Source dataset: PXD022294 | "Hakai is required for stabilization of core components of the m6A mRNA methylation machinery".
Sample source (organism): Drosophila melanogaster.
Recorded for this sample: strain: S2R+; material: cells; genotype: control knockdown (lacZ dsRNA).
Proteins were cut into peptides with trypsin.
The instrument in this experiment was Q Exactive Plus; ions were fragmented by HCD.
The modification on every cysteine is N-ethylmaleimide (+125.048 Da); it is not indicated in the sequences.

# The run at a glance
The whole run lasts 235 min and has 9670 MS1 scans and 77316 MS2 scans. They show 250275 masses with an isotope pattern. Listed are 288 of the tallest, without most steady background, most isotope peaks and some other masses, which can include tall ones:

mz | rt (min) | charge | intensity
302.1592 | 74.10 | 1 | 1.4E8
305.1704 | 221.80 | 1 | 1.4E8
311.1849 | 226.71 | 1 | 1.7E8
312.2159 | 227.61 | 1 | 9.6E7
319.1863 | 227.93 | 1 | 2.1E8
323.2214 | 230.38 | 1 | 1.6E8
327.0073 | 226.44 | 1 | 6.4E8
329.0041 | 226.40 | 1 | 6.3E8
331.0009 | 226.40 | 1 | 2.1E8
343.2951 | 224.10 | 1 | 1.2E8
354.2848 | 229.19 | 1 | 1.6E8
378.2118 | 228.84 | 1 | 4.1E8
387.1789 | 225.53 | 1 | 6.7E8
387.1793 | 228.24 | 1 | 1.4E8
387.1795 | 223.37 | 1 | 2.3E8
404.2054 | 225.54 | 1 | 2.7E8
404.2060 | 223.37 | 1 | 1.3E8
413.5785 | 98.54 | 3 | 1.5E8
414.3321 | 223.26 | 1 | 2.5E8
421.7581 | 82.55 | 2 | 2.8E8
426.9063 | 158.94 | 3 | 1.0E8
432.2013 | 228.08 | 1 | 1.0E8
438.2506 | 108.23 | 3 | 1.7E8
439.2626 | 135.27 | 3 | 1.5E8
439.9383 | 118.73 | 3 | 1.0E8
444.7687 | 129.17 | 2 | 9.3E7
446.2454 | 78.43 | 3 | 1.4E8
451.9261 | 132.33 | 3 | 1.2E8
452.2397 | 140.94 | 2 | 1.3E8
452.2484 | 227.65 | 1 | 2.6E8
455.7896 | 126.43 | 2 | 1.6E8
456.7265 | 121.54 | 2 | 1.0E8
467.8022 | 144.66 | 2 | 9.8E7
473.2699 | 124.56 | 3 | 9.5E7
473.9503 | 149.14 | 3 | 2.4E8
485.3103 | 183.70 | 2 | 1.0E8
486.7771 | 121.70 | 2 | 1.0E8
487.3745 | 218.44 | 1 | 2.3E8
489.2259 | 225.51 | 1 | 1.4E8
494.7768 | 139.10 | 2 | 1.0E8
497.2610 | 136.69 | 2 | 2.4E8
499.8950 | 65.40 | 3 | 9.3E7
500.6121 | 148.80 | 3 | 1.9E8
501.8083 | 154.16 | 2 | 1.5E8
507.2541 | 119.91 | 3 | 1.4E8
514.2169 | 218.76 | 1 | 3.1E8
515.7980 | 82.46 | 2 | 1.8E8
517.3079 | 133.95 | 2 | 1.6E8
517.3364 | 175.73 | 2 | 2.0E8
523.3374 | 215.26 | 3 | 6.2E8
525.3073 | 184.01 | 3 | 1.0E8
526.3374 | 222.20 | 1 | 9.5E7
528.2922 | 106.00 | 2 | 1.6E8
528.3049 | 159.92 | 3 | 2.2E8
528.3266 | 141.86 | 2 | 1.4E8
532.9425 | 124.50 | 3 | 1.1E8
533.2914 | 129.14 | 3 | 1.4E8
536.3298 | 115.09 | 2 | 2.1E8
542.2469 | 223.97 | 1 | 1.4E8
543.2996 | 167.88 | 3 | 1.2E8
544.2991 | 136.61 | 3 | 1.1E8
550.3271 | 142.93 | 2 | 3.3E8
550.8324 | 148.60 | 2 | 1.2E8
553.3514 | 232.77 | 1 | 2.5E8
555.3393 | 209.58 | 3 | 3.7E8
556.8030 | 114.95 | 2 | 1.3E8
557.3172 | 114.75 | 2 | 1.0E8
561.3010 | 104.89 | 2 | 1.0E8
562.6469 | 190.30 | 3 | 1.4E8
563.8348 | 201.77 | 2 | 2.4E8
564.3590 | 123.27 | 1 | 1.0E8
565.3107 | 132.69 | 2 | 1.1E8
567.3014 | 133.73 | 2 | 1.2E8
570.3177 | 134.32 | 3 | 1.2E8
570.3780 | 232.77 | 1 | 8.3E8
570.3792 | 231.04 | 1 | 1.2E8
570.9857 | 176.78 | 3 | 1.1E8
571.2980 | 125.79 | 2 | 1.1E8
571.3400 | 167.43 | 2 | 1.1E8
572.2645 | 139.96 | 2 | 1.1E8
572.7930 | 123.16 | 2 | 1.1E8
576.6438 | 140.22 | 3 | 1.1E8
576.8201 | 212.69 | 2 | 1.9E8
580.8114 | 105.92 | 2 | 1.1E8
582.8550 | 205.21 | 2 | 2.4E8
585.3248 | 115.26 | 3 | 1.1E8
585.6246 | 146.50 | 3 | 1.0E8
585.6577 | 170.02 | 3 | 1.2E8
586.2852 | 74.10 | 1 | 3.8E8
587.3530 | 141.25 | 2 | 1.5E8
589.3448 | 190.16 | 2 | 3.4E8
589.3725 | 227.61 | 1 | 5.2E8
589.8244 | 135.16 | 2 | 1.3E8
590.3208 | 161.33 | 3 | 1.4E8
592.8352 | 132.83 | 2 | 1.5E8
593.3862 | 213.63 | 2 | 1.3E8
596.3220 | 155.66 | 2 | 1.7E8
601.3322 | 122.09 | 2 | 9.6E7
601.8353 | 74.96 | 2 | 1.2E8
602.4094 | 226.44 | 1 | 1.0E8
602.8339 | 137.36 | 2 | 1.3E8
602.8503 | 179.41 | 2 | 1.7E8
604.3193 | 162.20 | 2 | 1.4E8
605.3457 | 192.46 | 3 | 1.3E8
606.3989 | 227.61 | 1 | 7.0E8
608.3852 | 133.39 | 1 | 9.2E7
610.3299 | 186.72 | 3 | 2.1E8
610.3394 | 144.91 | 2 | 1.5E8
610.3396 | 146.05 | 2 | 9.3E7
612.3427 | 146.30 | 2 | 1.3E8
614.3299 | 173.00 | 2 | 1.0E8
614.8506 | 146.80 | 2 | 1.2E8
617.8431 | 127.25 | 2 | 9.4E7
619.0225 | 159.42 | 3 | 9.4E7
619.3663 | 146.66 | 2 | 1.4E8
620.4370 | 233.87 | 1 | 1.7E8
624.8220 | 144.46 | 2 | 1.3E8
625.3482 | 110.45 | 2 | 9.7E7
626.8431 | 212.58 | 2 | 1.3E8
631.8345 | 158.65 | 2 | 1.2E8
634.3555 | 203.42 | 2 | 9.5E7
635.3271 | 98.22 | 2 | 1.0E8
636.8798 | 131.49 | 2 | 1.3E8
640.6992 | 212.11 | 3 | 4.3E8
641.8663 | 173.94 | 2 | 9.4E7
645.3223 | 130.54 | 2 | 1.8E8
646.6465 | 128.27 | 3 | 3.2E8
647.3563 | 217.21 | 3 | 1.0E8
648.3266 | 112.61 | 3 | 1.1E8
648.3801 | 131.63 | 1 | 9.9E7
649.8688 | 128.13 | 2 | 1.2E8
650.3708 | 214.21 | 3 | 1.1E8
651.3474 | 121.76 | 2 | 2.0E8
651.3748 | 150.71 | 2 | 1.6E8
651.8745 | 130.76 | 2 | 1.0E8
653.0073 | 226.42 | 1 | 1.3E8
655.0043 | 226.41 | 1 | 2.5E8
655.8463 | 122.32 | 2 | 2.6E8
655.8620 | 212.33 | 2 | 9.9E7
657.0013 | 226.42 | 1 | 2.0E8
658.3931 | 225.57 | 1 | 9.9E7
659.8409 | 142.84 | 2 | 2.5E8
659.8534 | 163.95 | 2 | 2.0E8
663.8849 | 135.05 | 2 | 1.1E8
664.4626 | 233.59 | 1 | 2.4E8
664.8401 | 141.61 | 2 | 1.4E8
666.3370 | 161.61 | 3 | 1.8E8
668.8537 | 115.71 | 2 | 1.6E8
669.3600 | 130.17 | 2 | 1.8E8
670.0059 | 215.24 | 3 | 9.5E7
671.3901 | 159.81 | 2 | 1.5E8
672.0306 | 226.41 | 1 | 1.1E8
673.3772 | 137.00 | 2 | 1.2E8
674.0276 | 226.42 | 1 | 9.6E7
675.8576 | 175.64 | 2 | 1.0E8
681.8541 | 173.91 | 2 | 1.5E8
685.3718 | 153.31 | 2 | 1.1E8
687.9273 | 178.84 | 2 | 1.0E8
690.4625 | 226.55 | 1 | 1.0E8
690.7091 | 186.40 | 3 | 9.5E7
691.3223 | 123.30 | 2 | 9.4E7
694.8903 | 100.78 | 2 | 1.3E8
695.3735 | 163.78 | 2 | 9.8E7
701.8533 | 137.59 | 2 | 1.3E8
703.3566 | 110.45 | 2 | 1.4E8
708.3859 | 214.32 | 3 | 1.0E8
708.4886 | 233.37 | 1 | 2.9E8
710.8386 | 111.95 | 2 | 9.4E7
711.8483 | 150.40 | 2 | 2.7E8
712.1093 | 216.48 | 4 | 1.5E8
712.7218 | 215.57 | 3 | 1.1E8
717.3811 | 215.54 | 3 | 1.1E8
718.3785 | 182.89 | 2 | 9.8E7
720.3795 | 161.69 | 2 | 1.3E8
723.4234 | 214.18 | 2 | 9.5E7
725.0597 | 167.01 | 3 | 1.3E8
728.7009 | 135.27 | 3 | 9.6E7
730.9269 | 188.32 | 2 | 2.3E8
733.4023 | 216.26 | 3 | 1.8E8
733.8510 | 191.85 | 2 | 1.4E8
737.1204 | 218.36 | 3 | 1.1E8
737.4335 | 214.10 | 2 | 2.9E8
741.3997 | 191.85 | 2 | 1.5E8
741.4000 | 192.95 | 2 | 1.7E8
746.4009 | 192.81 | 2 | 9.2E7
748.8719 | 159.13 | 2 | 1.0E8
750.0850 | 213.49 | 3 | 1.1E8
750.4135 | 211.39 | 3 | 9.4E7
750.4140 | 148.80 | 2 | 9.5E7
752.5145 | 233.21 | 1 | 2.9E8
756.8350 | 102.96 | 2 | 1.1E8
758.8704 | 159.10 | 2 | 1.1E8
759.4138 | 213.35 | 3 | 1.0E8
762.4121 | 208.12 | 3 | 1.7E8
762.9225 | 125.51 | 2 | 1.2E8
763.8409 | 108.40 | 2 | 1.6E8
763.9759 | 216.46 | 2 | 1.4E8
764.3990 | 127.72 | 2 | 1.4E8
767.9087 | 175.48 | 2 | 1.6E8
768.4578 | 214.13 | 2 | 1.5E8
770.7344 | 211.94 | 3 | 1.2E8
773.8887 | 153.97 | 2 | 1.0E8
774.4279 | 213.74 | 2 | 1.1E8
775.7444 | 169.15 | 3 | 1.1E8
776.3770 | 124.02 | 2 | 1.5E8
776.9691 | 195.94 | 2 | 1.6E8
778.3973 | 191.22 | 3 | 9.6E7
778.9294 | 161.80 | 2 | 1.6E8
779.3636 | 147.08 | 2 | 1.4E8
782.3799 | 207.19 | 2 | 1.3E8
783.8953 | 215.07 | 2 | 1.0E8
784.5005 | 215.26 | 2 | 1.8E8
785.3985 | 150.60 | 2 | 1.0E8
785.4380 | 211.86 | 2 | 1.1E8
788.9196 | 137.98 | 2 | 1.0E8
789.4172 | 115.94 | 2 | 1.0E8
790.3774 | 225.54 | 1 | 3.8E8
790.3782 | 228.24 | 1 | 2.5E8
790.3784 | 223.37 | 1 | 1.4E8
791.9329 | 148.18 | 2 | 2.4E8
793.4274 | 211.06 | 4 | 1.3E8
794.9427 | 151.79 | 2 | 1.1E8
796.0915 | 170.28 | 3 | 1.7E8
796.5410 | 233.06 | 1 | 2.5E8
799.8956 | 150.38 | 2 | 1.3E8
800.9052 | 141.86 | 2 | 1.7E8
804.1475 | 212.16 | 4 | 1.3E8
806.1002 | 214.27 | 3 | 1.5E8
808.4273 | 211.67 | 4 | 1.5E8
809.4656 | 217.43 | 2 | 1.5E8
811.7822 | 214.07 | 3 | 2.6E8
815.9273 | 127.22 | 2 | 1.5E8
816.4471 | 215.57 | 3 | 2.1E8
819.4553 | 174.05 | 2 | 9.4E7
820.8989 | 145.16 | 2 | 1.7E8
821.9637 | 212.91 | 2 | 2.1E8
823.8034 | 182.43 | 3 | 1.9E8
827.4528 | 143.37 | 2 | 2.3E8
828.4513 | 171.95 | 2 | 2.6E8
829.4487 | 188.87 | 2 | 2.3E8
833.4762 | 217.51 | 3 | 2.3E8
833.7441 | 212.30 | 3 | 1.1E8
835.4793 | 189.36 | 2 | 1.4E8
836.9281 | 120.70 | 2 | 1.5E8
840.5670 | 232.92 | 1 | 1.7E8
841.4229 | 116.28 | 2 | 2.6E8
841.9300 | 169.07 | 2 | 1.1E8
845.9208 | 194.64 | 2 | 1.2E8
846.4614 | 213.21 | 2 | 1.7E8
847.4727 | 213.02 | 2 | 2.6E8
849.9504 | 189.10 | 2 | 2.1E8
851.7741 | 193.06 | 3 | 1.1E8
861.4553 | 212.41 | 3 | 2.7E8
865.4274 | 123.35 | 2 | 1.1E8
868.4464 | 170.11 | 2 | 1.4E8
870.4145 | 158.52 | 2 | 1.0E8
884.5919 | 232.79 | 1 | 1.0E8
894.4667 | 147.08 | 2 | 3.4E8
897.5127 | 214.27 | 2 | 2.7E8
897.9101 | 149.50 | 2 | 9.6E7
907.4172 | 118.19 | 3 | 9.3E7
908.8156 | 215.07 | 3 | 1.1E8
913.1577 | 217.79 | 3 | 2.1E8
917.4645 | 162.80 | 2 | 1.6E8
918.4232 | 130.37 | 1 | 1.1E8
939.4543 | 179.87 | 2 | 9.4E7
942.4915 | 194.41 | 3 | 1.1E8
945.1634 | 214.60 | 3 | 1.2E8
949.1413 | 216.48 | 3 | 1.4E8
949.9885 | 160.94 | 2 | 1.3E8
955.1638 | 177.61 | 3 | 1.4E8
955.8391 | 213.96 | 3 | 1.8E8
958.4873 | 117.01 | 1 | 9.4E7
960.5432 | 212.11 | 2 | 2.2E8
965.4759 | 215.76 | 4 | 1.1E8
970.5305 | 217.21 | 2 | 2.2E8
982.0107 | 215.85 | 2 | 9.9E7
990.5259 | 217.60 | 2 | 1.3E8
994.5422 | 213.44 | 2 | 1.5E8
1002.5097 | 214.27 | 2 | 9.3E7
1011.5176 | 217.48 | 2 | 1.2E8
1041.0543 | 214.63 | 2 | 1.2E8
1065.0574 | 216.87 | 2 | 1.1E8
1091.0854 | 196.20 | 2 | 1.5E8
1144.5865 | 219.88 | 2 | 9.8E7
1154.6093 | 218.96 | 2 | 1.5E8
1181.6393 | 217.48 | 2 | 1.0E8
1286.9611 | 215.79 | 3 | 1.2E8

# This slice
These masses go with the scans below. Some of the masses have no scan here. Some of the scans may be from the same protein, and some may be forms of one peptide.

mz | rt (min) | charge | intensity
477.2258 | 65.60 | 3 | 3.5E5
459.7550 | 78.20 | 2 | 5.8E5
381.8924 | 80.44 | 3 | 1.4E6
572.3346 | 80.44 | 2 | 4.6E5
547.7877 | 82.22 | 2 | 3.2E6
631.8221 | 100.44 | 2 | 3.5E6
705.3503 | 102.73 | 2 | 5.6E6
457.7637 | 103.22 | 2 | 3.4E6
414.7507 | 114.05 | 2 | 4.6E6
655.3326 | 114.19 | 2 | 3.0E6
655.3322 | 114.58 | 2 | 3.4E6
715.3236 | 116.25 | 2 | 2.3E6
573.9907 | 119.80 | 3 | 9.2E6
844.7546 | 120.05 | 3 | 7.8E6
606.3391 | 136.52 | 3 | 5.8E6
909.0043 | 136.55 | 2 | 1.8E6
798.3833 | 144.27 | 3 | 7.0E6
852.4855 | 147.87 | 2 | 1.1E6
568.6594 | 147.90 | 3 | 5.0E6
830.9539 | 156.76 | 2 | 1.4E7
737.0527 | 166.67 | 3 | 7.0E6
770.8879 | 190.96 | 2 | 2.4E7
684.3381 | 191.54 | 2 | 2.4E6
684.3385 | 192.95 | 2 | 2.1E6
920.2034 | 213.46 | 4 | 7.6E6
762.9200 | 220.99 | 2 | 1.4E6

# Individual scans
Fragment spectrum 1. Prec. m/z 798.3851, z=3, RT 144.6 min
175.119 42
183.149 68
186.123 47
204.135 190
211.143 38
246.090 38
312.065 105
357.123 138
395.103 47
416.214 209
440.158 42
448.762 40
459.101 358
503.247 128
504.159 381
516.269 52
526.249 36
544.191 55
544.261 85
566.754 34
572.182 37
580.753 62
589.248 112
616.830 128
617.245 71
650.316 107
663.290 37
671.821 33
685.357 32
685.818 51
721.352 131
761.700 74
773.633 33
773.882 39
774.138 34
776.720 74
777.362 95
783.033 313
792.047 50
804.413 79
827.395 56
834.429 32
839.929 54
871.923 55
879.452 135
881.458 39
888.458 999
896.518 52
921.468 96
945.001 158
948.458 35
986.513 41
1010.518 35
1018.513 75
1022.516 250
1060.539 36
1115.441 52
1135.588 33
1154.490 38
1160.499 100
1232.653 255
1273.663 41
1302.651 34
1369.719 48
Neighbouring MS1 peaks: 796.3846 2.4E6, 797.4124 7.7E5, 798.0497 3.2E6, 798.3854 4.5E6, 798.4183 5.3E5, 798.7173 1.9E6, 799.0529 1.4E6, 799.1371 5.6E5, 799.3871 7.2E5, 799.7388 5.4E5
Labelled peaks: y2 204.135, y4 416.214, y5 503.247, y6 650.316, y7 721.352, y8 834.429, y9 921.468, y10 1022.516, y12 1232.653, y12++ 616.830, y13 1369.719, y13++ 685.357, y15++ 804.413, y16++ 839.929, y17++ 888.458, y18++ 945.001, y19++ 1018.513, b2 357.123, b3 504.159, b4 617.245, b9 1160.499, b9++ 580.753, b11++ 685.818, b15++ 871.923, y2-H2O 186.123, y17-H2O++ 879.452, y19-CH4SO++ 986.513, b3-CH4SO 440.158, b14-H2O++ 827.395, a4 589.248, prec-CH4SO+++ 776.720, prec-H2O+++ 792.047, internal-IP-CO 183.149, internal-IP 211.143, internal-PAHTH 544.261
First choice: CQM[Oxidation]IPAHTHPITSLAFSPDGK via the M+1 peak, probability 99%
From: Rabconnectin-3B, isoform A (Rbcn-3B, Q9W543)

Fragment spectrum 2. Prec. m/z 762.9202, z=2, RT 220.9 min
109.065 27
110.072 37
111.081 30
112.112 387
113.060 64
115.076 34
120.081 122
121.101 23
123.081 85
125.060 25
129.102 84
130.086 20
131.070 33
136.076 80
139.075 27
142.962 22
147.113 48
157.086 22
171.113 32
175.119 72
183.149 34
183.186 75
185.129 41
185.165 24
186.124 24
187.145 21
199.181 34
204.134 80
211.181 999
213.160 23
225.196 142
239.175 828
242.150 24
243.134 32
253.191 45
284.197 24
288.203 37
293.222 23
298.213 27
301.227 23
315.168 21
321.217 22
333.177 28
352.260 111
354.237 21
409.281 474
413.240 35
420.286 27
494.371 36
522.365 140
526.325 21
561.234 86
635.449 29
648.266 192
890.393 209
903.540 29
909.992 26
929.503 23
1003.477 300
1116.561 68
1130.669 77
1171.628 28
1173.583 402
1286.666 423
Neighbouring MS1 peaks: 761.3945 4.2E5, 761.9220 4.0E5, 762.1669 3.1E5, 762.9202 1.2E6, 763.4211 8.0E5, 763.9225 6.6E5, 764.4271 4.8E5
Labelled peaks: y1 147.113, y2 204.134, y3 333.177, y4 561.234, y5 648.266, y7 890.393, y8 1003.477, y9 1116.561, y10 1173.583, y11 1286.666, b2 239.175, b3 352.260, b4 409.281, b5 522.365, b6 635.449, y1-H2O 129.102, y1-NH3 130.086, y2-H2O 186.124, y3-H2O 315.168, a2 211.181, a5 494.371, internal-LG 171.113, internal-LE 243.134, internal-LLG 284.197, internal-GLLE 413.240
First choice: [Delta:H(2)C(2)]-VLLGLLEISCEGK, probability 85%
From: Rabconnectin-3B, isoform A (Rbcn-3B, Q9W543)

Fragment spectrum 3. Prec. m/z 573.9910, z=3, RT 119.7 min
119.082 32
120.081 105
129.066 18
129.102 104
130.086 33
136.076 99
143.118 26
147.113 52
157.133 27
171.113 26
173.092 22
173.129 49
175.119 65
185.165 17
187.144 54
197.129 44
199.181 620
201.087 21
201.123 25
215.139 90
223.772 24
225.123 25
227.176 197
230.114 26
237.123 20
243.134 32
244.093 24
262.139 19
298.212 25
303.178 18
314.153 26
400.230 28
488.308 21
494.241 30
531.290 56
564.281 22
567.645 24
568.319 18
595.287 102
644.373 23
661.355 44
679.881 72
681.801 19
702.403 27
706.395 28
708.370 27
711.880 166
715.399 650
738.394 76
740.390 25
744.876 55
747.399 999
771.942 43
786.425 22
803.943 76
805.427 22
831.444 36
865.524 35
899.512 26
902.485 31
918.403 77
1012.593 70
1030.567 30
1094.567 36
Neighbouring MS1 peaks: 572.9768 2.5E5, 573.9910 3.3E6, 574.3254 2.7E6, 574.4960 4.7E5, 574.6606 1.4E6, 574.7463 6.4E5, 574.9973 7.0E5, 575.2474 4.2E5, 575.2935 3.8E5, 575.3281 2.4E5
Labelled peaks: y1 175.119, y4 494.241, y5 595.287, y6 708.370, y10 1094.567, y12++ 661.355, y13++ 711.880, y14++ 747.399, y15++ 803.943, b2 227.176, b3 298.212, b9 865.524, b10 1012.593, y5-CH4SO 531.290, y6-CH4SO 644.373, y10-CH4SO 1030.567, y13-CH4SO++ 679.881, y14-CH4SO++ 715.399, y14-H2O++ 738.394, y15-CH4SO++ 771.942, a2 199.181, prec-NH3+++ 568.319, internal-AT 173.092, internal-IT-CO 187.144, internal-IT-H2O 197.129, internal-IT 215.139, internal-ATAR 400.230, immonium F 120.081
First choice: LIATARPAAFITTM[Oxidation]AR, probability 99%
From: Rabconnectin-3B, isoform A (Rbcn-3B, Q9W543)

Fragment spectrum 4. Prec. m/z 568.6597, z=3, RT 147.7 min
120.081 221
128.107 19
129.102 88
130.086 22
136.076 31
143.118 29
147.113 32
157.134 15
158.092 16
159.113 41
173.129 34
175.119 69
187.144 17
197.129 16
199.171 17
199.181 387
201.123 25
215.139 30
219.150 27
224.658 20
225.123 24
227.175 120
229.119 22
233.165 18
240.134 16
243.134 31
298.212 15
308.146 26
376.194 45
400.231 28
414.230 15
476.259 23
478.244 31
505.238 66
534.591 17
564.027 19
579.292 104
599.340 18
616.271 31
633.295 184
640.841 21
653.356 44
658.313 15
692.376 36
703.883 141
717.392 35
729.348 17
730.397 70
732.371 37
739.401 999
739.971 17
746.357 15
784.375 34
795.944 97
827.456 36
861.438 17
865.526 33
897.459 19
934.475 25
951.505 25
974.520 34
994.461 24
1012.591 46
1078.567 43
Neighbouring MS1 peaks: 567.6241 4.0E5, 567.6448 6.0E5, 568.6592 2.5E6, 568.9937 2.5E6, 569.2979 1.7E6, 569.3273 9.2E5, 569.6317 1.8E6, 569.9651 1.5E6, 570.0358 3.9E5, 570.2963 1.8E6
Relative to scan 3, this peptide measures about 15.99 Da lighter. The peaks in common include that scan's b2, b3, b9, b10 and y1. Moved by the same mass, divided by the ion's charge: that scan's y4 to 478.244, y5 to 579.292, y6 to 692.376, y10 to 1078.567, y12++ to 653.356.
Labelled peaks: y1 175.119, y4 478.244, y5 579.292, y6 692.376, y10 1078.567, y12++ 653.356, y13++ 703.883, y14++ 739.401, y15++ 795.944, b2 227.175, b3 298.212, b9 865.526, b10 1012.591, y1-NH3 158.092, y14-H2O++ 730.397, a2 199.181, internal-IT-CO 187.144, internal-IT-H2O 197.129, internal-IT 215.139, internal-PAA 240.134, internal-ATAR 400.231, immonium F 120.081
First choice: LIATARPAAFITTMAR, probability 99%
From: Rabconnectin-3B, isoform A (Rbcn-3B, Q9W543)
Likely co-fragmented peptide: IEKDLIDFVQENSR [z=3] - b2 243.134, y3 376.194, y4 505.238, b5 599.340, y5 633.295, b7 827.456, b8 974.520, y8 994.461

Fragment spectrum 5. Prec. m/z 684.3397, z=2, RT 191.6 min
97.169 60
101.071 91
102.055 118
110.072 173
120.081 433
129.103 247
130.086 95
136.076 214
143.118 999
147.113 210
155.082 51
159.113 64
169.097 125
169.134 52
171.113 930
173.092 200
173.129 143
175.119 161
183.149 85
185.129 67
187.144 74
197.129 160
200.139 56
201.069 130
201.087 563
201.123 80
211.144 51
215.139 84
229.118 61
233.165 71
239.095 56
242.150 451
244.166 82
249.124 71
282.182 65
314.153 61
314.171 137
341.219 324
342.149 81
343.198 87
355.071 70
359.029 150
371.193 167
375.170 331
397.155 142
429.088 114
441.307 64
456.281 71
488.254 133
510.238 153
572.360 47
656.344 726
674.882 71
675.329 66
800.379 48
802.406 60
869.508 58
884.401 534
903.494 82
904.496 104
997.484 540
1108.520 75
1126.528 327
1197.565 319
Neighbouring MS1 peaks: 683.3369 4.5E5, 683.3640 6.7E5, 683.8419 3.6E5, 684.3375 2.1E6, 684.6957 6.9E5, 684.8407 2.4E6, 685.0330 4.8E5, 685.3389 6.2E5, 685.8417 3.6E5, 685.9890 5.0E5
Labelled peaks: y1 147.113, y2 375.170, y3 488.254, y5 656.344, y6 884.401, y7 997.484, y8 1126.528, y9 1197.565, b2 171.113, b3 242.150, b4 371.193, y1-H2O 129.103, y1-NH3 130.086, y8-H2O 1108.520, a2 143.118, a4 343.198, prec-H2O++ 675.329, internal-PA 169.097, internal-AE-CO 173.092, internal-LA 185.129, internal-AE 201.087, internal-PAI 282.182, internal-LC-CO 314.153, internal-LAE 314.171, internal-LC 342.149, internal-CPA 397.155, internal-LCPA 510.238, immonium E 102.055
First choice: GLAELCPAICK, probability 99%
From: Rabconnectin-3B, isoform A (Rbcn-3B, Q9W543)

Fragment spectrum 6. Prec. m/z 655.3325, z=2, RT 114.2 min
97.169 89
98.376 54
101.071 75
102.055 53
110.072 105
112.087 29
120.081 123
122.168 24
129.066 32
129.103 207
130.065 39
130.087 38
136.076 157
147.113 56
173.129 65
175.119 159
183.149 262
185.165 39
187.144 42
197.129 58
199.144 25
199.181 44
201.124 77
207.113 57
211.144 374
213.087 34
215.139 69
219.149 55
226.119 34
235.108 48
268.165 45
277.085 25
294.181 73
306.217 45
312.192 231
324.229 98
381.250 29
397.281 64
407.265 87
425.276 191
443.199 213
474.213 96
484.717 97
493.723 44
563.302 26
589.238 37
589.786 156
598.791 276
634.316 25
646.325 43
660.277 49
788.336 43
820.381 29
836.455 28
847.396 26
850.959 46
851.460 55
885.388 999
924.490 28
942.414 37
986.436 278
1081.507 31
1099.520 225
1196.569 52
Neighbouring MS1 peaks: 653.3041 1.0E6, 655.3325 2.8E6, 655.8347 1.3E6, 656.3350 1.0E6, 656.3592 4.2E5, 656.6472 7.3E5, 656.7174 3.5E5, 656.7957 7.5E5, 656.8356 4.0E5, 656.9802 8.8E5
Labelled peaks: y1 175.119, y3 474.213, y4 589.238, y5 660.277, y6 788.336, y7 885.388, y7++ 443.199, y8 986.436, y8++ 493.723, y9 1099.520, y10 1196.569, y10++ 598.791, b2 211.144, b3 324.229, b4 425.276, b8 836.455, y8-H2O++ 484.717, y9-H2O 1081.507, y10-H2O++ 589.786, b3-H2O 306.217, b4-H2O 407.265, a2 183.149, a4 397.281, prec-H2O++ 646.325, internal-LT-CO 187.144, internal-LT-H2O 197.129, internal-LT 215.139, internal-PQ 226.119, internal-PLT-H2O 294.181, internal-PLT 312.192, immonium Q 101.071, immonium R-NH3 112.087
First choice: LPLTPQADACR, probability 99%
From: Rabconnectin-3B, isoform A (Rbcn-3B, Q9W543)

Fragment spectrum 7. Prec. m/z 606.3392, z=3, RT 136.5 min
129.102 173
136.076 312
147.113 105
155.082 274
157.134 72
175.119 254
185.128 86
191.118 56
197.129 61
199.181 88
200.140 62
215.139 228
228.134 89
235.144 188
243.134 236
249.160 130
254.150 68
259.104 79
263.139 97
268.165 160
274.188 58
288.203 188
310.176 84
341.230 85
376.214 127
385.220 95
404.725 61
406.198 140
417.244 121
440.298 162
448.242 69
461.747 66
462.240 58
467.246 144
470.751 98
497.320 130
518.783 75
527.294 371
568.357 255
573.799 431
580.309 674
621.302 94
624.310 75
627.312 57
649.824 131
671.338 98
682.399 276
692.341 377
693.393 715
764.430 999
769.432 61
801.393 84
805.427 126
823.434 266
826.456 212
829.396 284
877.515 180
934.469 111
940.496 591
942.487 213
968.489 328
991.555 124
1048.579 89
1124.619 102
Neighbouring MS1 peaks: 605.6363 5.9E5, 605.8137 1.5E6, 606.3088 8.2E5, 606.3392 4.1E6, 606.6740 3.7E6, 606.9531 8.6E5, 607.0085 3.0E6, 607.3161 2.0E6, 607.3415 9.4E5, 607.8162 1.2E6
Labelled peaks: y1 175.119, y2 288.203, y3 417.244, y4 580.309, y5 693.393, y6 764.430, y7 877.515, y8 991.555, y9 1048.579, b3 341.230, b4 440.298, b5 497.320, b6 568.357, b7 682.399, b8 769.432, b8++ 385.220, b9 826.456, b10 940.496, b10++ 470.751, b11++ 527.294, b12 1124.619, b8-H2O++ 376.214, b9-H2O++ 404.725, b10-H2O++ 461.747, b10-NH3++ 462.240, b11-NH3++ 518.783, internal-IA-CO 157.134, internal-IA 185.128, internal-NL-CO 200.140, internal-EL-CO 215.139, internal-NL 228.134, internal-EL 243.134, internal-NSG 259.104, internal-IYE 406.198, immonium Y 136.076
First choice: RIAVGANSGNLAIYELR, probability 99%
From: Rabconnectin-3B, isoform A (Rbcn-3B, Q9W543)

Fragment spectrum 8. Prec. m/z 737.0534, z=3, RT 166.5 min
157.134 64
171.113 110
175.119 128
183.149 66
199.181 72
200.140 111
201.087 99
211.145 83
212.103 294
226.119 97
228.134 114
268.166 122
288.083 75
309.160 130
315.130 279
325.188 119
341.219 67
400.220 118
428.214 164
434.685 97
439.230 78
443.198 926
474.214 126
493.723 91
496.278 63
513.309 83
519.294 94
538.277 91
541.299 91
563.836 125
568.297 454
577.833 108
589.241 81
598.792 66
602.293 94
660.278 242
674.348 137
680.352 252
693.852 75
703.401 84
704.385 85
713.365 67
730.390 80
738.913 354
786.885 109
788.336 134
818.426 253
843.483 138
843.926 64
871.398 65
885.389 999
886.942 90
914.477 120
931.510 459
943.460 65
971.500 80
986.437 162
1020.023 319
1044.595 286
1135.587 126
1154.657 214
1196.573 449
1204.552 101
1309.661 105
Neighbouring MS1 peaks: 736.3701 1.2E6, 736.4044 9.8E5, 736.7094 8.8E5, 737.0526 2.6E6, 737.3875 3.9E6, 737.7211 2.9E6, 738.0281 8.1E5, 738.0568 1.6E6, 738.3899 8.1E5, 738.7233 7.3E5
Against scan 6, this peptide measures about 899.49 Da heavier. Shared peaks include scan 6's y5, y6, y7, y7++, y8, y8++, y10 and y10++.
Labelled peaks: y1 175.119, y3 474.214, y4 589.241, y5 660.278, y6 788.336, y7 885.389, y7++ 443.198, y8 986.437, y8++ 493.723, y10 1196.573, y10++ 598.792, y11 1309.661, y15++ 914.477, y16++ 971.500, y17++ 1020.023, y17+++ 680.352, b2 171.113, b3 268.166, y7-NH3++ 434.685, internal-LP-CO 183.149, internal-NL-CO 200.140, internal-LP 211.145, internal-PN 212.103, internal-PQ 226.119, internal-NL 228.134, internal-QAD 315.130, internal-PNL 325.188, internal-PNLN 439.230, internal-LNYK 519.294, internal-PNLNY 602.293, internal-PNLNYK 730.390
First choice: AVPNLNYKLPLTPQADACR, probability 99%
From: Rabconnectin-3B, isoform A (Rbcn-3B, Q9W543)

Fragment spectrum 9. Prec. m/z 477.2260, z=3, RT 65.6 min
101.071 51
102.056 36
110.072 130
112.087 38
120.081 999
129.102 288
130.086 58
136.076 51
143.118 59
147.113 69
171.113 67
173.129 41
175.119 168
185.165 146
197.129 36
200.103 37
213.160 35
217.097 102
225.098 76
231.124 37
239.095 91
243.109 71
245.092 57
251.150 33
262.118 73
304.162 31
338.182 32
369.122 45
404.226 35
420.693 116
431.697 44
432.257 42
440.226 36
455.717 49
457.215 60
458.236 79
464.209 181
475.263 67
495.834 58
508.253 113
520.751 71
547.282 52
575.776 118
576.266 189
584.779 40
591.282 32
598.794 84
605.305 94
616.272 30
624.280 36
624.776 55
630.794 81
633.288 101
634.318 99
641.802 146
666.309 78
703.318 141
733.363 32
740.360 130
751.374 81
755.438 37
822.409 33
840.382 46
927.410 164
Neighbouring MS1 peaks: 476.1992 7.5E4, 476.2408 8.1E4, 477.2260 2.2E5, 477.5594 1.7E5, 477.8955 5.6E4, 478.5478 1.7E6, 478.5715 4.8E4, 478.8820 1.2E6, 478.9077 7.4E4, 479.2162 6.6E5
Labelled peaks: y1 175.119, y3 404.226, y4 475.263, y5 703.318, y6 840.382, y6++ 420.693, y7 927.410, y7++ 464.209, y8++ 520.751, y9++ 584.779, y10++ 641.802, b2 262.118, y4-NH3 458.236, y9-H2O++ 575.776, y9-NH3++ 576.266, y10-NH3++ 633.288, b2-NH3 245.092, internal-AQ 200.103, internal-SH 225.098, internal-NQ 243.109, internal-ISH 338.182, immonium Q 101.071, immonium H 110.072, immonium R-NH3 112.087, immonium F 120.081
First choice: FNQISHCAQTR, probability 99%
From: Rabconnectin-3B, isoform A (Rbcn-3B, Q9W543)

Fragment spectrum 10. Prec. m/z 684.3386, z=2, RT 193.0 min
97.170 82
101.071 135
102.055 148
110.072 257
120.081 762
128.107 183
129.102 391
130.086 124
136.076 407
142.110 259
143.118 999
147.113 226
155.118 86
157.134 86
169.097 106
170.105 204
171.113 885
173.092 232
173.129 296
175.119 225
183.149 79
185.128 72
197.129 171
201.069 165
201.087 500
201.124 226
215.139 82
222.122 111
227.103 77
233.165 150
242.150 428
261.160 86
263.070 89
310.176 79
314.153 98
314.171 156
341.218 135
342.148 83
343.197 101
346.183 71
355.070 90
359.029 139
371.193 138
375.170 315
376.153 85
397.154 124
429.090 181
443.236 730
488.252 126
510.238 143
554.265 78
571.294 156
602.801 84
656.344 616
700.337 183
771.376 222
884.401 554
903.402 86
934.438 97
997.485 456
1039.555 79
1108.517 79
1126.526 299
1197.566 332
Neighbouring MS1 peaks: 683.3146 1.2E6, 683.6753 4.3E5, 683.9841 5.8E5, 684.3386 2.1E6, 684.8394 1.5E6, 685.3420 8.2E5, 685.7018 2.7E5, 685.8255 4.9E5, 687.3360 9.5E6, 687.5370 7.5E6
Same precursor as scan 5. Recurring here: that scan's y1, y2, y3, y5, y6, y7, y8 and y9.
Labelled peaks: y1 147.113, y2 375.170, y3 488.252, y5 656.344, y6 884.401, y7 997.485, y8 1126.526, y9 1197.566, b2 171.113, b3 242.150, b4 371.193, y1-H2O 129.102, y1-NH3 130.086, y8-H2O 1108.517, a2 143.118, a4 343.197, internal-LAE 314.171, internal-CPA 397.154, internal-LCPA 510.238, immonium E 102.055
First choice: GLAELCPAICK, probability 99%
From: Rabconnectin-3B, isoform A (Rbcn-3B, Q9W543)

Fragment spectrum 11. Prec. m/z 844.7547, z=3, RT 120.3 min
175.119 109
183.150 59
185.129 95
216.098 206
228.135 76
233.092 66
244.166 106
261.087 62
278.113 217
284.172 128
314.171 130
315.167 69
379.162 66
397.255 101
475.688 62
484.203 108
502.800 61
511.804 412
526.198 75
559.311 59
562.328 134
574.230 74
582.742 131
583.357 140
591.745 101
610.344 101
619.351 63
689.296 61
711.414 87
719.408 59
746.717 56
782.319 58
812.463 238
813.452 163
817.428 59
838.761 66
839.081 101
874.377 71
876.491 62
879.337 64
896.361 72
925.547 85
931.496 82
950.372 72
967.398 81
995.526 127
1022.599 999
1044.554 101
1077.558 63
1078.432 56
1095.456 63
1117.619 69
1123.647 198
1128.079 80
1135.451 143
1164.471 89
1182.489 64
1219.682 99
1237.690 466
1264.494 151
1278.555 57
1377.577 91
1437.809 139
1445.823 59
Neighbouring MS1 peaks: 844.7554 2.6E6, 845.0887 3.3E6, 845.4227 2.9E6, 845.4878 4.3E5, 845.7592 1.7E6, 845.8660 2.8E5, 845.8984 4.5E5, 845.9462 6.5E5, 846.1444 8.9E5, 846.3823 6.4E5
Labelled peaks: y2 284.172, y3 397.255, y5 583.357, y6 711.414, y7 812.463, y8 925.547, y9 1022.599, y9++ 511.804, y10 1123.647, y10++ 562.328, y11 1237.690, y11++ 619.351, y13 1437.809, y13++ 719.408, y19++ 1077.558, y20++ 1128.079, b2 278.113, b3 379.162, b4 526.198, b6 782.319, b7 896.361, b8 967.398, b9 1095.456, b10 1182.489, y9-H2O++ 502.800, y11-H2O 1219.682, y11-H2O++ 610.344, y17-NH3++ 931.496, y18-NH3++ 995.526, b2-NH3 261.087, b7-NH3 879.337, b8-NH3 950.372, b9-NH3 1078.432, b10-H2O 1164.471, b11-NH3 1278.555, prec-H2O+++ 838.761, prec-NH3+++ 839.081, internal-NT 216.098, internal-IN 228.135, internal-SIN 315.167
First choice: YNTM[Oxidation]QQNAQSINTPLTQSVLHK, probability 99%
From: Rabconnectin-3B, isoform A (Rbcn-3B, Q9W543)

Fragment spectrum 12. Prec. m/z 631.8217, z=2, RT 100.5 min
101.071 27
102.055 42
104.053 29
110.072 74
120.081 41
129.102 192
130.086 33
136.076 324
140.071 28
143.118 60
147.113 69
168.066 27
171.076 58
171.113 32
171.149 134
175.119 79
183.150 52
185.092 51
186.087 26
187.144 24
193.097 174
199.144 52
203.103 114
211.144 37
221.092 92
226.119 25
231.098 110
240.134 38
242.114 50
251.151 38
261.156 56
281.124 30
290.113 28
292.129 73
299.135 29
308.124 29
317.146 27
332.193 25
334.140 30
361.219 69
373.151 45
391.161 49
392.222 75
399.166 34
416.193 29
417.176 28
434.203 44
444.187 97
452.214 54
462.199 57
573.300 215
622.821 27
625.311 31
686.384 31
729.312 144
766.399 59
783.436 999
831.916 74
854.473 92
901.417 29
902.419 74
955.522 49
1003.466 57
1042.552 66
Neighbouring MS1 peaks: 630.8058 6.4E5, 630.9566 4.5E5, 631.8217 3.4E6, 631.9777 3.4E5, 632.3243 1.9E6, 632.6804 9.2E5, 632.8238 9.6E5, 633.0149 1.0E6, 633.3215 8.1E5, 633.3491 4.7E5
Labelled peaks: y1 175.119, y3 361.219, y5 573.300, y6 686.384, y7 783.436, y7++ 392.222, y8 854.473, y9 955.522, y10 1042.552, b2 221.092, b3 308.124, b9 902.419, b3-H2O 290.113, b4-H2O 391.161, b5-H2O 462.199, a2 193.097, prec-H2O++ 622.821, internal-PI-CO 183.150, internal-PI 211.144, immonium Y 136.076
First choice: GYSTAPIPDVSR, probability 99%
From: Rabconnectin-3B, isoform A (Rbcn-3B, Q9W543)

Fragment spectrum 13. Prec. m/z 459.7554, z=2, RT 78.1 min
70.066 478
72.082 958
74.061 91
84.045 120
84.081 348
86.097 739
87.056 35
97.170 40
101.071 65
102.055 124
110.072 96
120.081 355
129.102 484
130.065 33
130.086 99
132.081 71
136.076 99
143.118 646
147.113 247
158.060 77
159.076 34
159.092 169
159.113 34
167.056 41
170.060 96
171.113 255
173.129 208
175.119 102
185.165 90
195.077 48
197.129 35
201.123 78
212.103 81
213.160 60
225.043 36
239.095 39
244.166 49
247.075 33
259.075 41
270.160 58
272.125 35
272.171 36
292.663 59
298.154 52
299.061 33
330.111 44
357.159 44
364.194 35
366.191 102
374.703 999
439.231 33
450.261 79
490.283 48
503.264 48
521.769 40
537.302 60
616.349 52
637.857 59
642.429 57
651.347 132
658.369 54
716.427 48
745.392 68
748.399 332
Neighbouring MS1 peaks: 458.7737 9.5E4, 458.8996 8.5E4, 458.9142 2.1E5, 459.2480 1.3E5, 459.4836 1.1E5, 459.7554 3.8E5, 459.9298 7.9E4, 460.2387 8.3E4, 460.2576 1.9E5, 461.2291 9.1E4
Labelled peaks: y1 147.113, y4 537.302, y5 651.347, y6 748.399, y6++ 374.703, b2 171.113, y1-H2O 129.102, y1-NH3 130.086, y6-NH3++ 366.191, b4-H2O 364.194, a2 143.118, internal-VP 197.129, internal-PN 212.103, internal-PNLN 439.231, immonium P 70.066, immonium V 72.082, immonium K-NH3 84.081, immonium L/I 86.097, immonium N 87.056, immonium Y 136.076
First choice: AVPNLNYK, probability 95%
From: Rabconnectin-3B, isoform A (Rbcn-3B, Q9W543)

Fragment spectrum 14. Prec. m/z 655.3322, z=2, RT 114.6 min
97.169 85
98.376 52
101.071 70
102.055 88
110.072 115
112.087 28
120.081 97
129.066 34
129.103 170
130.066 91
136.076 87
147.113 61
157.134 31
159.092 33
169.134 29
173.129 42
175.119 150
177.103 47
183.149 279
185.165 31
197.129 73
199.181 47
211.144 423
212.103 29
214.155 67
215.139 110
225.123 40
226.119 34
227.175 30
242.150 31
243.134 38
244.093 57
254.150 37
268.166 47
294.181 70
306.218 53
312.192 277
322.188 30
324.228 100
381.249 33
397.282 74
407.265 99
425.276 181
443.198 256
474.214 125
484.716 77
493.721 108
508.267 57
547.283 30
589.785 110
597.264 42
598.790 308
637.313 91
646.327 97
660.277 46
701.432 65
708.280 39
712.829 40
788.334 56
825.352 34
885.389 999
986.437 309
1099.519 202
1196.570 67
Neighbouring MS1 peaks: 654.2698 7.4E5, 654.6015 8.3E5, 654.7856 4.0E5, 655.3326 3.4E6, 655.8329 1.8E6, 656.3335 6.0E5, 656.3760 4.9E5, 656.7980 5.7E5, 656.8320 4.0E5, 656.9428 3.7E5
The same precursor as scan 6 and at about the same time. Recurring here: scan 6's y6, y7, y7++, y8, y8++, y9, y10 and y10++.
Labelled peaks: y1 175.119, y3 474.214, y5 660.277, y6 788.334, y7 885.389, y7++ 443.198, y8 986.437, y8++ 493.721, y9 1099.519, y10 1196.570, y10++ 598.790, b2 211.144, b3 324.228, b4 425.276, y8-H2O++ 484.716, y10-H2O++ 589.785, b3-H2O 306.218, b4-H2O 407.265, a2 183.149, a4 397.282, prec-H2O++ 646.327, internal-LT-H2O 197.129, internal-LT 215.139, internal-PQ 226.119, internal-PLT-H2O 294.181, internal-PLT 312.192, immonium Q 101.071, immonium R-NH3 112.087
First choice: LPLTPQADACR, probability 99%
From: Rabconnectin-3B, isoform A (Rbcn-3B, Q9W543)

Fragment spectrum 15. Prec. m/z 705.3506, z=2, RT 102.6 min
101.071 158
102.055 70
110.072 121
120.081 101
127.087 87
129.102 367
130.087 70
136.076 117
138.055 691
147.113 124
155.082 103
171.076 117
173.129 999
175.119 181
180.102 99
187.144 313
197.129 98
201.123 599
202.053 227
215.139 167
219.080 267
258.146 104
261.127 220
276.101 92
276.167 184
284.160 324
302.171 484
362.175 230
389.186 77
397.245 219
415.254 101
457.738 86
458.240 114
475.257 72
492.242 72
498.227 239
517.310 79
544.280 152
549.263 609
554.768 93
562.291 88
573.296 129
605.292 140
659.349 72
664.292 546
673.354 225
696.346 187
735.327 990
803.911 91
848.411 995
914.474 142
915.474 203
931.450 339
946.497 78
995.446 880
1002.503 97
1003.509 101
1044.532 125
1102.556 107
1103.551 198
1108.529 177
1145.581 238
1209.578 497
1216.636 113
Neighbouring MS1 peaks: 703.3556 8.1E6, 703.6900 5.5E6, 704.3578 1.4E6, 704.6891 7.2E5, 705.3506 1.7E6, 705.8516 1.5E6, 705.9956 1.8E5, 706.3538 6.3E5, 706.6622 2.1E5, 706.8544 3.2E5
Labelled peaks: y1 175.119, y2 276.167, y4 492.242, y5 549.263, y6 664.292, y7 735.327, y8 848.411, y9 995.446, y9++ 498.227, y10 1108.529, y10++ 554.768, y11 1209.578, y11++ 605.292, b2 201.123, b3 302.171, b4 415.254, b5 562.291, y9-CH4SO 931.450, y10-CH4SO 1044.532, y11-CH4SO 1145.581, y11-CH4SO++ 573.296, b3-H2O 284.160, b4-H2O 397.245, b5-H2O 544.280, a2 173.129, prec-CH4SO++ 673.354, prec-H2O++ 696.346, internal-TL-CO 187.144, internal-TL-H2O 197.129, internal-TL 215.139, internal-LM[Oxidation] 261.127, internal-TLM[Oxidation] 362.175, internal-TLM[Oxidation]L 475.257, immonium E 102.055
First choice: TVTLM[Oxidation]LADGSETR, probability 99%
From: Rabconnectin-3B, isoform A (Rbcn-3B, Q9W543)

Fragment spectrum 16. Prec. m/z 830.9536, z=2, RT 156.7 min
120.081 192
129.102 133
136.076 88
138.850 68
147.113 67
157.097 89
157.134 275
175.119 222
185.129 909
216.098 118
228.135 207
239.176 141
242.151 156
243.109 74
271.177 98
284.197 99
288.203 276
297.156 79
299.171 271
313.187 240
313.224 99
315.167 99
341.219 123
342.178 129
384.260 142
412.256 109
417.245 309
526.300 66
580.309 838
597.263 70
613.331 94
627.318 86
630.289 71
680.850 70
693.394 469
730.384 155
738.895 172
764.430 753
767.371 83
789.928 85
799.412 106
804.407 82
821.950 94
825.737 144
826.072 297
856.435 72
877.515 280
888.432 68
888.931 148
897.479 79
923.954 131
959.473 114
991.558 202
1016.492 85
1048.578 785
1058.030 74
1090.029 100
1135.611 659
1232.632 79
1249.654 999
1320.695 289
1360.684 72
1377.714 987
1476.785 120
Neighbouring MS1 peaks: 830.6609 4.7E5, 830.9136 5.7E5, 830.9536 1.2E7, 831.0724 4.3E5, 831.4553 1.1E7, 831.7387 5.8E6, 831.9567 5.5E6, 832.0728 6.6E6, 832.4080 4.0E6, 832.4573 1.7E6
Compared with scan 7, the neutral mass is about 156.10 Da lighter. The peaks in common include scan 7's y2, y3, y4, y5, y6, y7, y8 and y9. Moved by the same mass: scan 7's b3 to 185.129 (b2 here), b4 to 284.197 (b3 here), b5 to 341.219 (b4 here), b6 to 412.256 (b5 here), b7 to 526.300 (b6 here).
Labelled peaks: y1 175.119, y2 288.203, y3 417.245, y4 580.309, y5 693.394, y6 764.430, y7 877.515, y8 991.558, y9 1048.578, y10 1135.611, y11 1249.654, y12 1320.695, y13 1377.714, y14 1476.785, y14++ 738.895, b2 185.129, b3 284.197, b4 341.219, b5 412.256, b6 526.300, b7 613.331, b10 897.479, y2-NH3 271.177, y11-NH3 1232.632, y13-NH3 1360.684, y13-NH3++ 680.850, y14-NH3++ 730.384, b9-NH3 767.371, a2 157.134, a4 313.224, a5 384.260, prec-H2O++ 821.950, internal-VG-CO 129.102, internal-VG 157.097, internal-NL 228.135, internal-GAN 243.109, internal-NLA 299.171, internal-VGAN 342.178, immonium Y 136.076
First choice: IAVGANSGNLAIYELR, probability 99%
From: Rabconnectin-3B, isoform A (Rbcn-3B, Q9W543)

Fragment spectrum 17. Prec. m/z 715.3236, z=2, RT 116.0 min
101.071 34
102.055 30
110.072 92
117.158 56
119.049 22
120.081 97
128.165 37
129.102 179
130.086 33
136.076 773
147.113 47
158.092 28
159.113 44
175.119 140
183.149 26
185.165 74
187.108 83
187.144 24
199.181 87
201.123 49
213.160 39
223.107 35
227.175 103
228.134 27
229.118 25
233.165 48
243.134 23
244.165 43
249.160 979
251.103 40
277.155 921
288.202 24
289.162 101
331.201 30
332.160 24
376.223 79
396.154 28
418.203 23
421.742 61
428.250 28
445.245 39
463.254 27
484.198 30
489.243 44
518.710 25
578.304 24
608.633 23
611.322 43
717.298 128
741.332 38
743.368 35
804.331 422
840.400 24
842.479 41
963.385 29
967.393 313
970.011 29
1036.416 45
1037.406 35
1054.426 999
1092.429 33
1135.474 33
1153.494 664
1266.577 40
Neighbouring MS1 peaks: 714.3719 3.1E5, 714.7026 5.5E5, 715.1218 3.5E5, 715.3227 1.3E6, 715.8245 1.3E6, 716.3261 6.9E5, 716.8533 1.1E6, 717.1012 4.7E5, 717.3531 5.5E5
Labelled peaks: y1 175.119, y2 289.162, y3 418.203, y4 489.243, y5 717.298, y6 804.331, y7 967.393, y7++ 484.198, y8 1054.426, y9 1153.494, y10 1266.577, b2 277.155, b3 376.223, b4 463.254, y1-NH3 158.092, y8-H2O 1036.416, y8-NH3 1037.406, y8-H2O++ 518.710, y9-H2O 1135.474, b4-H2O 445.245, a2 249.160, internal-VS-CO 159.113, internal-LV-CO 185.165, internal-VS 187.108, internal-LV 213.160, internal-SY-CO 223.107, internal-SY 251.103, immonium E 102.055, immonium Y 136.076
First choice: YLVSYSCAENR, probability 99%
From: Rabconnectin-3B, isoform A (Rbcn-3B, Q9W543)

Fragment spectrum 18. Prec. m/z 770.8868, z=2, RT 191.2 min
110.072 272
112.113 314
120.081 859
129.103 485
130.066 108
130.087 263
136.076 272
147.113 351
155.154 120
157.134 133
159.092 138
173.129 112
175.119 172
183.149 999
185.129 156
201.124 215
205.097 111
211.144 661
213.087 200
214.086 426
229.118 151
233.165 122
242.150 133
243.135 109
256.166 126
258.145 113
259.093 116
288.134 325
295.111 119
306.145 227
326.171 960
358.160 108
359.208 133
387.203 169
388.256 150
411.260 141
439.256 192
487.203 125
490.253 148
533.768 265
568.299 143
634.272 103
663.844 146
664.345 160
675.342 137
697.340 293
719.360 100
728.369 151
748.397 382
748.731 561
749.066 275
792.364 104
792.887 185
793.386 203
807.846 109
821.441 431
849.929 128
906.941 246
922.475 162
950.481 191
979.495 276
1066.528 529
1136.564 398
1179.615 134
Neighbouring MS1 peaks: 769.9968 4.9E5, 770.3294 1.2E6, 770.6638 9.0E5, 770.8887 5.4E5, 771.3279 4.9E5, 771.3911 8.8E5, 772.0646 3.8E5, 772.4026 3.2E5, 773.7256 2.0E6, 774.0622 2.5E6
Labelled peaks: y1 147.113, y7 821.441, y8 950.481, y9 1136.564, b2 205.097, b3 306.145, y1-H2O 129.103, y1-NH3 130.087, b3-H2O 288.134, b4-H2O 387.203, immonium F 120.081, immonium Y 136.076, immonium W 159.092
First choice: GFTVWEPYLDVSK, probability 99%
From: Rabconnectin-3B, isoform A (Rbcn-3B, Q9W543)

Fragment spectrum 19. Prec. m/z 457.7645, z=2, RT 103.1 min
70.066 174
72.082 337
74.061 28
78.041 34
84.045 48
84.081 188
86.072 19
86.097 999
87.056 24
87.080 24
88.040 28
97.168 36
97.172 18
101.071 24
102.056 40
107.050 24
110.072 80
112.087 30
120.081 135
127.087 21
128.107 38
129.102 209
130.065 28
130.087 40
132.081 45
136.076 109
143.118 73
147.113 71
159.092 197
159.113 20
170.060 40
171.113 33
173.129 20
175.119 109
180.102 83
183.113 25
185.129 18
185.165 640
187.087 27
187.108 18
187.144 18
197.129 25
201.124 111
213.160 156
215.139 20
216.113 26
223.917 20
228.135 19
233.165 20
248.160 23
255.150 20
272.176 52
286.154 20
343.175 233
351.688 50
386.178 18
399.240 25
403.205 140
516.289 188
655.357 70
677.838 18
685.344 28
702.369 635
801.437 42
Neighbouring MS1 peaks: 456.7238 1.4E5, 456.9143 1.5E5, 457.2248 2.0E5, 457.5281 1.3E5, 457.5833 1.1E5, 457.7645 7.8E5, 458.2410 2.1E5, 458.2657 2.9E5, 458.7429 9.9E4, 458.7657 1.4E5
Labelled peaks: y1 175.119, y3 403.205, y4 516.289, y5 702.369, y5++ 351.688, y6 801.437, b2 213.160, b3 399.240, y3-NH3 386.178, y5-NH3 685.344, y5-NH3++ 343.175, a2 185.165, internal-IN 228.135, internal-VW 286.154, immonium V 72.082, immonium L/I 86.097, immonium N 87.056, immonium R-NH3 112.087, immonium W 159.092
First choice: LVWINNR, probability 98%
From: Rabconnectin-3B, isoform A (Rbcn-3B, Q9W543)

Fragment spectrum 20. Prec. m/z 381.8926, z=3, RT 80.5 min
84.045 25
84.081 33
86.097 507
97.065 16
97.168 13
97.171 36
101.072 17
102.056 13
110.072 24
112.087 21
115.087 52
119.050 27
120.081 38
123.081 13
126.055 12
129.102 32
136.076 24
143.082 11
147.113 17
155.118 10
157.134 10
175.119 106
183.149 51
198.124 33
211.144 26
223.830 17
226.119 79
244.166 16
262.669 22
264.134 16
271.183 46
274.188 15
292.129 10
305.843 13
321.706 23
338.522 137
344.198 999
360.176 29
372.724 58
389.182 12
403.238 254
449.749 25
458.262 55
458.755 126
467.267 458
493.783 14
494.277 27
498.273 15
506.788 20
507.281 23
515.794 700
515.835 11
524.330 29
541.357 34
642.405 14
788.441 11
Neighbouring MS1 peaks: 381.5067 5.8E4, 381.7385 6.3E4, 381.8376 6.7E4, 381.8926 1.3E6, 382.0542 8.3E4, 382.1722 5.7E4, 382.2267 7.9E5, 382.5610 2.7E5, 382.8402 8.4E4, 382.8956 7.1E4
Labelled peaks: y1 175.119, y4 541.357, y4++ 271.183, y5 642.405, y5++ 321.706, y6++ 403.238, y7++ 467.267, y8++ 515.794, y8+++ 344.198, b2 211.144, y4-NH3 524.330, y4-NH3++ 262.669, y6-NH3 788.441, y7-H2O++ 458.262, y7-NH3++ 458.755, y8-H2O++ 506.788, y8-NH3++ 507.281, a2 183.149, internal-PQ-CO 198.124, internal-PQ 226.119, internal-QY-CO 264.134, internal-QY 292.129, internal-PQY 389.182, immonium Q-NH3 84.045, immonium L/I 86.097, immonium Q 101.072, immonium R-NH3 112.087, immonium Y 136.076
First choice: LPQYTPLRR, probability 99%
From: Rabconnectin-3B, isoform A (Rbcn-3B, Q9W543)

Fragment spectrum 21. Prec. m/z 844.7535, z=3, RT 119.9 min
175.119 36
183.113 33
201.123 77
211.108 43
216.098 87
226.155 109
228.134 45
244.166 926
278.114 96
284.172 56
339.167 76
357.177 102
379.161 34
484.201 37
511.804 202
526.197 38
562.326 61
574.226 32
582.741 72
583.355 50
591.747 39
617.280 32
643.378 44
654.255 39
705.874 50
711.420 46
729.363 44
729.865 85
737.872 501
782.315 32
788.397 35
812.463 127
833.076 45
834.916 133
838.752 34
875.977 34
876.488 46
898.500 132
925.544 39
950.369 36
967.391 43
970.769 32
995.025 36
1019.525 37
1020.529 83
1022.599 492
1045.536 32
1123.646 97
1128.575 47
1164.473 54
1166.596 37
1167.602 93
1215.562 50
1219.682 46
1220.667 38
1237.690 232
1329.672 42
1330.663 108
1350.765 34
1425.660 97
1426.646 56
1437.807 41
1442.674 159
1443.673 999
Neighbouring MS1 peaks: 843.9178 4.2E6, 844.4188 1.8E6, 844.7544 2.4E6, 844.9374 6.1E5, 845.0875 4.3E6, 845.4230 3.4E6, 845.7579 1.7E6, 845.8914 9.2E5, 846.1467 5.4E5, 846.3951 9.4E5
The same precursor as scan 11 and at about the same time. Shared peaks include that scan's y7, y8, y9, y9++, y10, y10++, y11 and y13.
Labelled peaks: y2 284.172, y5 583.355, y6 711.420, y7 812.463, y8 925.544, y9 1022.599, y9++ 511.804, y10 1123.646, y10++ 562.326, y11 1237.690, y12 1350.765, y13 1437.807, y16++ 875.977, b2 278.114, b3 379.161, b4 526.197, b5 654.255, b6 782.315, b8 967.391, y11-H2O 1219.682, y11-NH3 1220.667, y18-H2O++ 995.025, b8-NH3 950.369, b10-H2O 1164.473, prec-H2O+++ 838.752
First choice: YNTM[Oxidation]QQNAQSINTPLTQSVLHK, probability 99%
From: Rabconnectin-3B, isoform A (Rbcn-3B, Q9W543)
Likely co-fragmented peptide: EVQYFNNYLRDPK [z=2] - y2 244.166, b3 357.177, y8 1019.525, y9 1166.596, b11 1442.674

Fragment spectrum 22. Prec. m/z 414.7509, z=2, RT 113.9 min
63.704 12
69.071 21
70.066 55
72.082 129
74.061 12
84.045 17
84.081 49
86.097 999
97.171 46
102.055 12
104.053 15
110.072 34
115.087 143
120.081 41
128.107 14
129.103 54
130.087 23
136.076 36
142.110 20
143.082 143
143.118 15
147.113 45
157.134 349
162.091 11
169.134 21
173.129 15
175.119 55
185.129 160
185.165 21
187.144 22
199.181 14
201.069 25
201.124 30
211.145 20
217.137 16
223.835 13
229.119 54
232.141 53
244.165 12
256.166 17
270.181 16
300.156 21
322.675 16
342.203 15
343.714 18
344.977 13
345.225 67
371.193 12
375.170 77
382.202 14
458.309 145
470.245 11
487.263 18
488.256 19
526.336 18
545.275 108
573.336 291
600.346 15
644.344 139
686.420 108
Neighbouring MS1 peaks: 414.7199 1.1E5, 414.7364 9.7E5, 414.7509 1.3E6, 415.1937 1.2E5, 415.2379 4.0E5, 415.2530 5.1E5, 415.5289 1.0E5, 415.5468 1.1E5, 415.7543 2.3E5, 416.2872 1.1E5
Labelled peaks: y1 175.119, y2 232.141, y3 345.225, y4 458.309, y5 573.336, y6 686.420, y6++ 343.714, b2 143.082, b3 256.166, b4 371.193, a2 115.087, internal-AI-CO 157.134, internal-AI 185.129, internal-ID-CO 201.124, internal-ID 229.119, internal-AID 300.156, internal-IDL 342.203, immonium L/I 86.097
First choice: AAIDLLGR, probability 99%
From: Rabconnectin-3B, isoform A (Rbcn-3B, Q9W543)

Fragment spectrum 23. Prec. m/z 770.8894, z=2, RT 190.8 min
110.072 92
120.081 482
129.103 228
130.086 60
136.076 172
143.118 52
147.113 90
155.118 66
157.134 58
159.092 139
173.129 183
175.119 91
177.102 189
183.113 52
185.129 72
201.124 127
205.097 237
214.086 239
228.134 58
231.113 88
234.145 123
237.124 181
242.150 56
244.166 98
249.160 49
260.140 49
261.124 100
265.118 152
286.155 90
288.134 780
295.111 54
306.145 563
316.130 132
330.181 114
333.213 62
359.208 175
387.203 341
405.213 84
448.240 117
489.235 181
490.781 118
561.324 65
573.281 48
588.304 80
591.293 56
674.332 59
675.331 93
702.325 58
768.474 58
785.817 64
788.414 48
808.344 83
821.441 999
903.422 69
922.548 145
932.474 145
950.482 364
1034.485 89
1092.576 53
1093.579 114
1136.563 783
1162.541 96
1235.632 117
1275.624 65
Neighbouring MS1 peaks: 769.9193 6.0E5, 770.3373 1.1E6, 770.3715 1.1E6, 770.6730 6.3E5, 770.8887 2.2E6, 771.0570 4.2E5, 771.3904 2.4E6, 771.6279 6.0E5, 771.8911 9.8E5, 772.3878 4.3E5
Same precursor as scan 18 and at about the same time. The peaks in common include scan 18's b2, b3, y1, y7, y8 and y9.
Labelled peaks: y1 147.113, y2 234.145, y3 333.213, y4 448.240, y5 561.324, y7 821.441, y8 950.482, y9 1136.563, y10 1235.632, b2 205.097, b3 306.145, b4 405.213, b5 591.293, y1-H2O 129.103, y1-NH3 130.086, y8-H2O 932.474, b3-H2O 288.134, b4-H2O 387.203, b5-H2O 573.281, b6-H2O 702.325, a2 177.102, internal-TV-CO 173.129, internal-TV-H2O 183.113, internal-TV 201.124, internal-PY 261.124, internal-VW 286.155, internal-WE 316.130, internal-PYLD 489.235, internal-PYLDV 588.304, internal-PYLDVS 675.331, immonium F 120.081, immonium Y 136.076, immonium W 159.092
First choice: GFTVWEPYLDVSK, probability 99%
From: Rabconnectin-3B, isoform A (Rbcn-3B, Q9W543)

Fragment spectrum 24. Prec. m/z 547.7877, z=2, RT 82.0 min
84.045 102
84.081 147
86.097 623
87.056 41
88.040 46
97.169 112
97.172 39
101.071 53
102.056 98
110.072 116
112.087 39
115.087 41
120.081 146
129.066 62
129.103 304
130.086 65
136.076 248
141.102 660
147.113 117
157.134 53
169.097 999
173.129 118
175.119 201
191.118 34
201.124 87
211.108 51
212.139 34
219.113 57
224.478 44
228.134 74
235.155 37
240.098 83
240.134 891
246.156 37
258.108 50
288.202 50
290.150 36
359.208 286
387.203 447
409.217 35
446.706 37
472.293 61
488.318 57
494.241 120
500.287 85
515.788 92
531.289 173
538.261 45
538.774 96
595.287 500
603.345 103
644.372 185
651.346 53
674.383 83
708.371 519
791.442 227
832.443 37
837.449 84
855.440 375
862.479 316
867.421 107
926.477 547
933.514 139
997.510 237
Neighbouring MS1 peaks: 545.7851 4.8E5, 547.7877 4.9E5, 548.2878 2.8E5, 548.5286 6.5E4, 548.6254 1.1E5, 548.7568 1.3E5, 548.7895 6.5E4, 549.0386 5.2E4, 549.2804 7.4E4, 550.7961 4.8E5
Compared with scan 3, this peptide measures about 625.39 Da lighter. Shared peaks include scan 3's y1, y4, y5 and y6. Shifted by that mass: scan 3's b9 to 240.134 (b3 here), b10 to 387.203 (b4 here).
Labelled peaks: y1 175.119, y2 246.156, y4 494.241, y5 595.287, y6 708.371, y7 855.440, y8 926.477, y9 997.510, b2 169.097, b3 240.134, b4 387.203, b5 500.287, y5-CH4SO 531.289, y6-CH4SO 644.372, y7-CH4SO 791.442, y8-CH4SO 862.479, y9-CH4SO 933.514, a2 141.102, a3 212.139, a4 359.208, a5 472.293, prec-CH4SO++ 515.788, internal-AF-CO 191.118, internal-AF 219.113, internal-AAF 290.150, immonium L/I 86.097, immonium R-NH3 112.087, immonium F 120.081
First choice: PAAFITTM[Oxidation]AR, probability 99%
From: Rabconnectin-3B, isoform A (Rbcn-3B, Q9W543)

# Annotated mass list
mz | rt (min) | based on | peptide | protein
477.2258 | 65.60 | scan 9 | FNQISHCAQTR | Rbcn-3B
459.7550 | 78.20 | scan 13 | AVPNLNYK | Rbcn-3B
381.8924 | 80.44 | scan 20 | LPQYTPLRR | Rbcn-3B
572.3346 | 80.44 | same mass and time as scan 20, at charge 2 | LPQYTPLRR | Rbcn-3B
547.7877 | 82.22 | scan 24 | PAAFITTM[Oxidation]AR | Rbcn-3B
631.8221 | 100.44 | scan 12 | GYSTAPIPDVSR | Rbcn-3B
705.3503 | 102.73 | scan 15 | TVTLM[Oxidation]LADGSETR | Rbcn-3B
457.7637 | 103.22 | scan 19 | LVWINNR | Rbcn-3B
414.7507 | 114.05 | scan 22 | AAIDLLGR | Rbcn-3B
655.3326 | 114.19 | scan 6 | LPLTPQADACR | Rbcn-3B
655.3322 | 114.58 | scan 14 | LPLTPQADACR | Rbcn-3B
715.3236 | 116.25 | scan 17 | YLVSYSCAENR | Rbcn-3B
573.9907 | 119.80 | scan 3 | LIATARPAAFITTM[Oxidation]AR | Rbcn-3B
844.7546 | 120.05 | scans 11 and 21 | YNTM[Oxidation]QQNAQSINTPLTQSVLHK | Rbcn-3B
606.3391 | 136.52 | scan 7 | RIAVGANSGNLAIYELR | Rbcn-3B
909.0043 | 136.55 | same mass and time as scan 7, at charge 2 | RIAVGANSGNLAIYELR | Rbcn-3B
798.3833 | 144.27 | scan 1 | CQM[Oxidation]IPAHTHPITSLAFSPDGK via the M+1 peak | Rbcn-3B
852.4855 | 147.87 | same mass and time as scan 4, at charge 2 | LIATARPAAFITTMAR | Rbcn-3B
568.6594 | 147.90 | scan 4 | LIATARPAAFITTMAR | Rbcn-3B
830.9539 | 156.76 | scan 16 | IAVGANSGNLAIYELR | Rbcn-3B
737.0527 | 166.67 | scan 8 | AVPNLNYKLPLTPQADACR | Rbcn-3B
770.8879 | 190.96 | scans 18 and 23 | GFTVWEPYLDVSK | Rbcn-3B
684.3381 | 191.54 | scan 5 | GLAELCPAICK | Rbcn-3B
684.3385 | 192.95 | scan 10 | GLAELCPAICK | Rbcn-3B
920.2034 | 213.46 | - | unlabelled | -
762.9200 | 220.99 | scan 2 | [Delta:H(2)C(2)]-VLLGLLEISCEGK | Rbcn-3B

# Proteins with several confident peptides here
- Scans 1, 2, 3, 4, 5, 6, 7, 8, 9, 10, 11, 12, 13, 14, 15, 16, 17, 18, 19, 20, 21, 22, 23 and 24: 19 peptides of Rabconnectin-3B, isoform A (Rbcn-3B, Q9W543). These scans cover residues 1233-1294, 1302-1317, 1322-1343, 1387-1425, 1429-1460, 1483-1494 and 1503-1522 of its 1525 residues.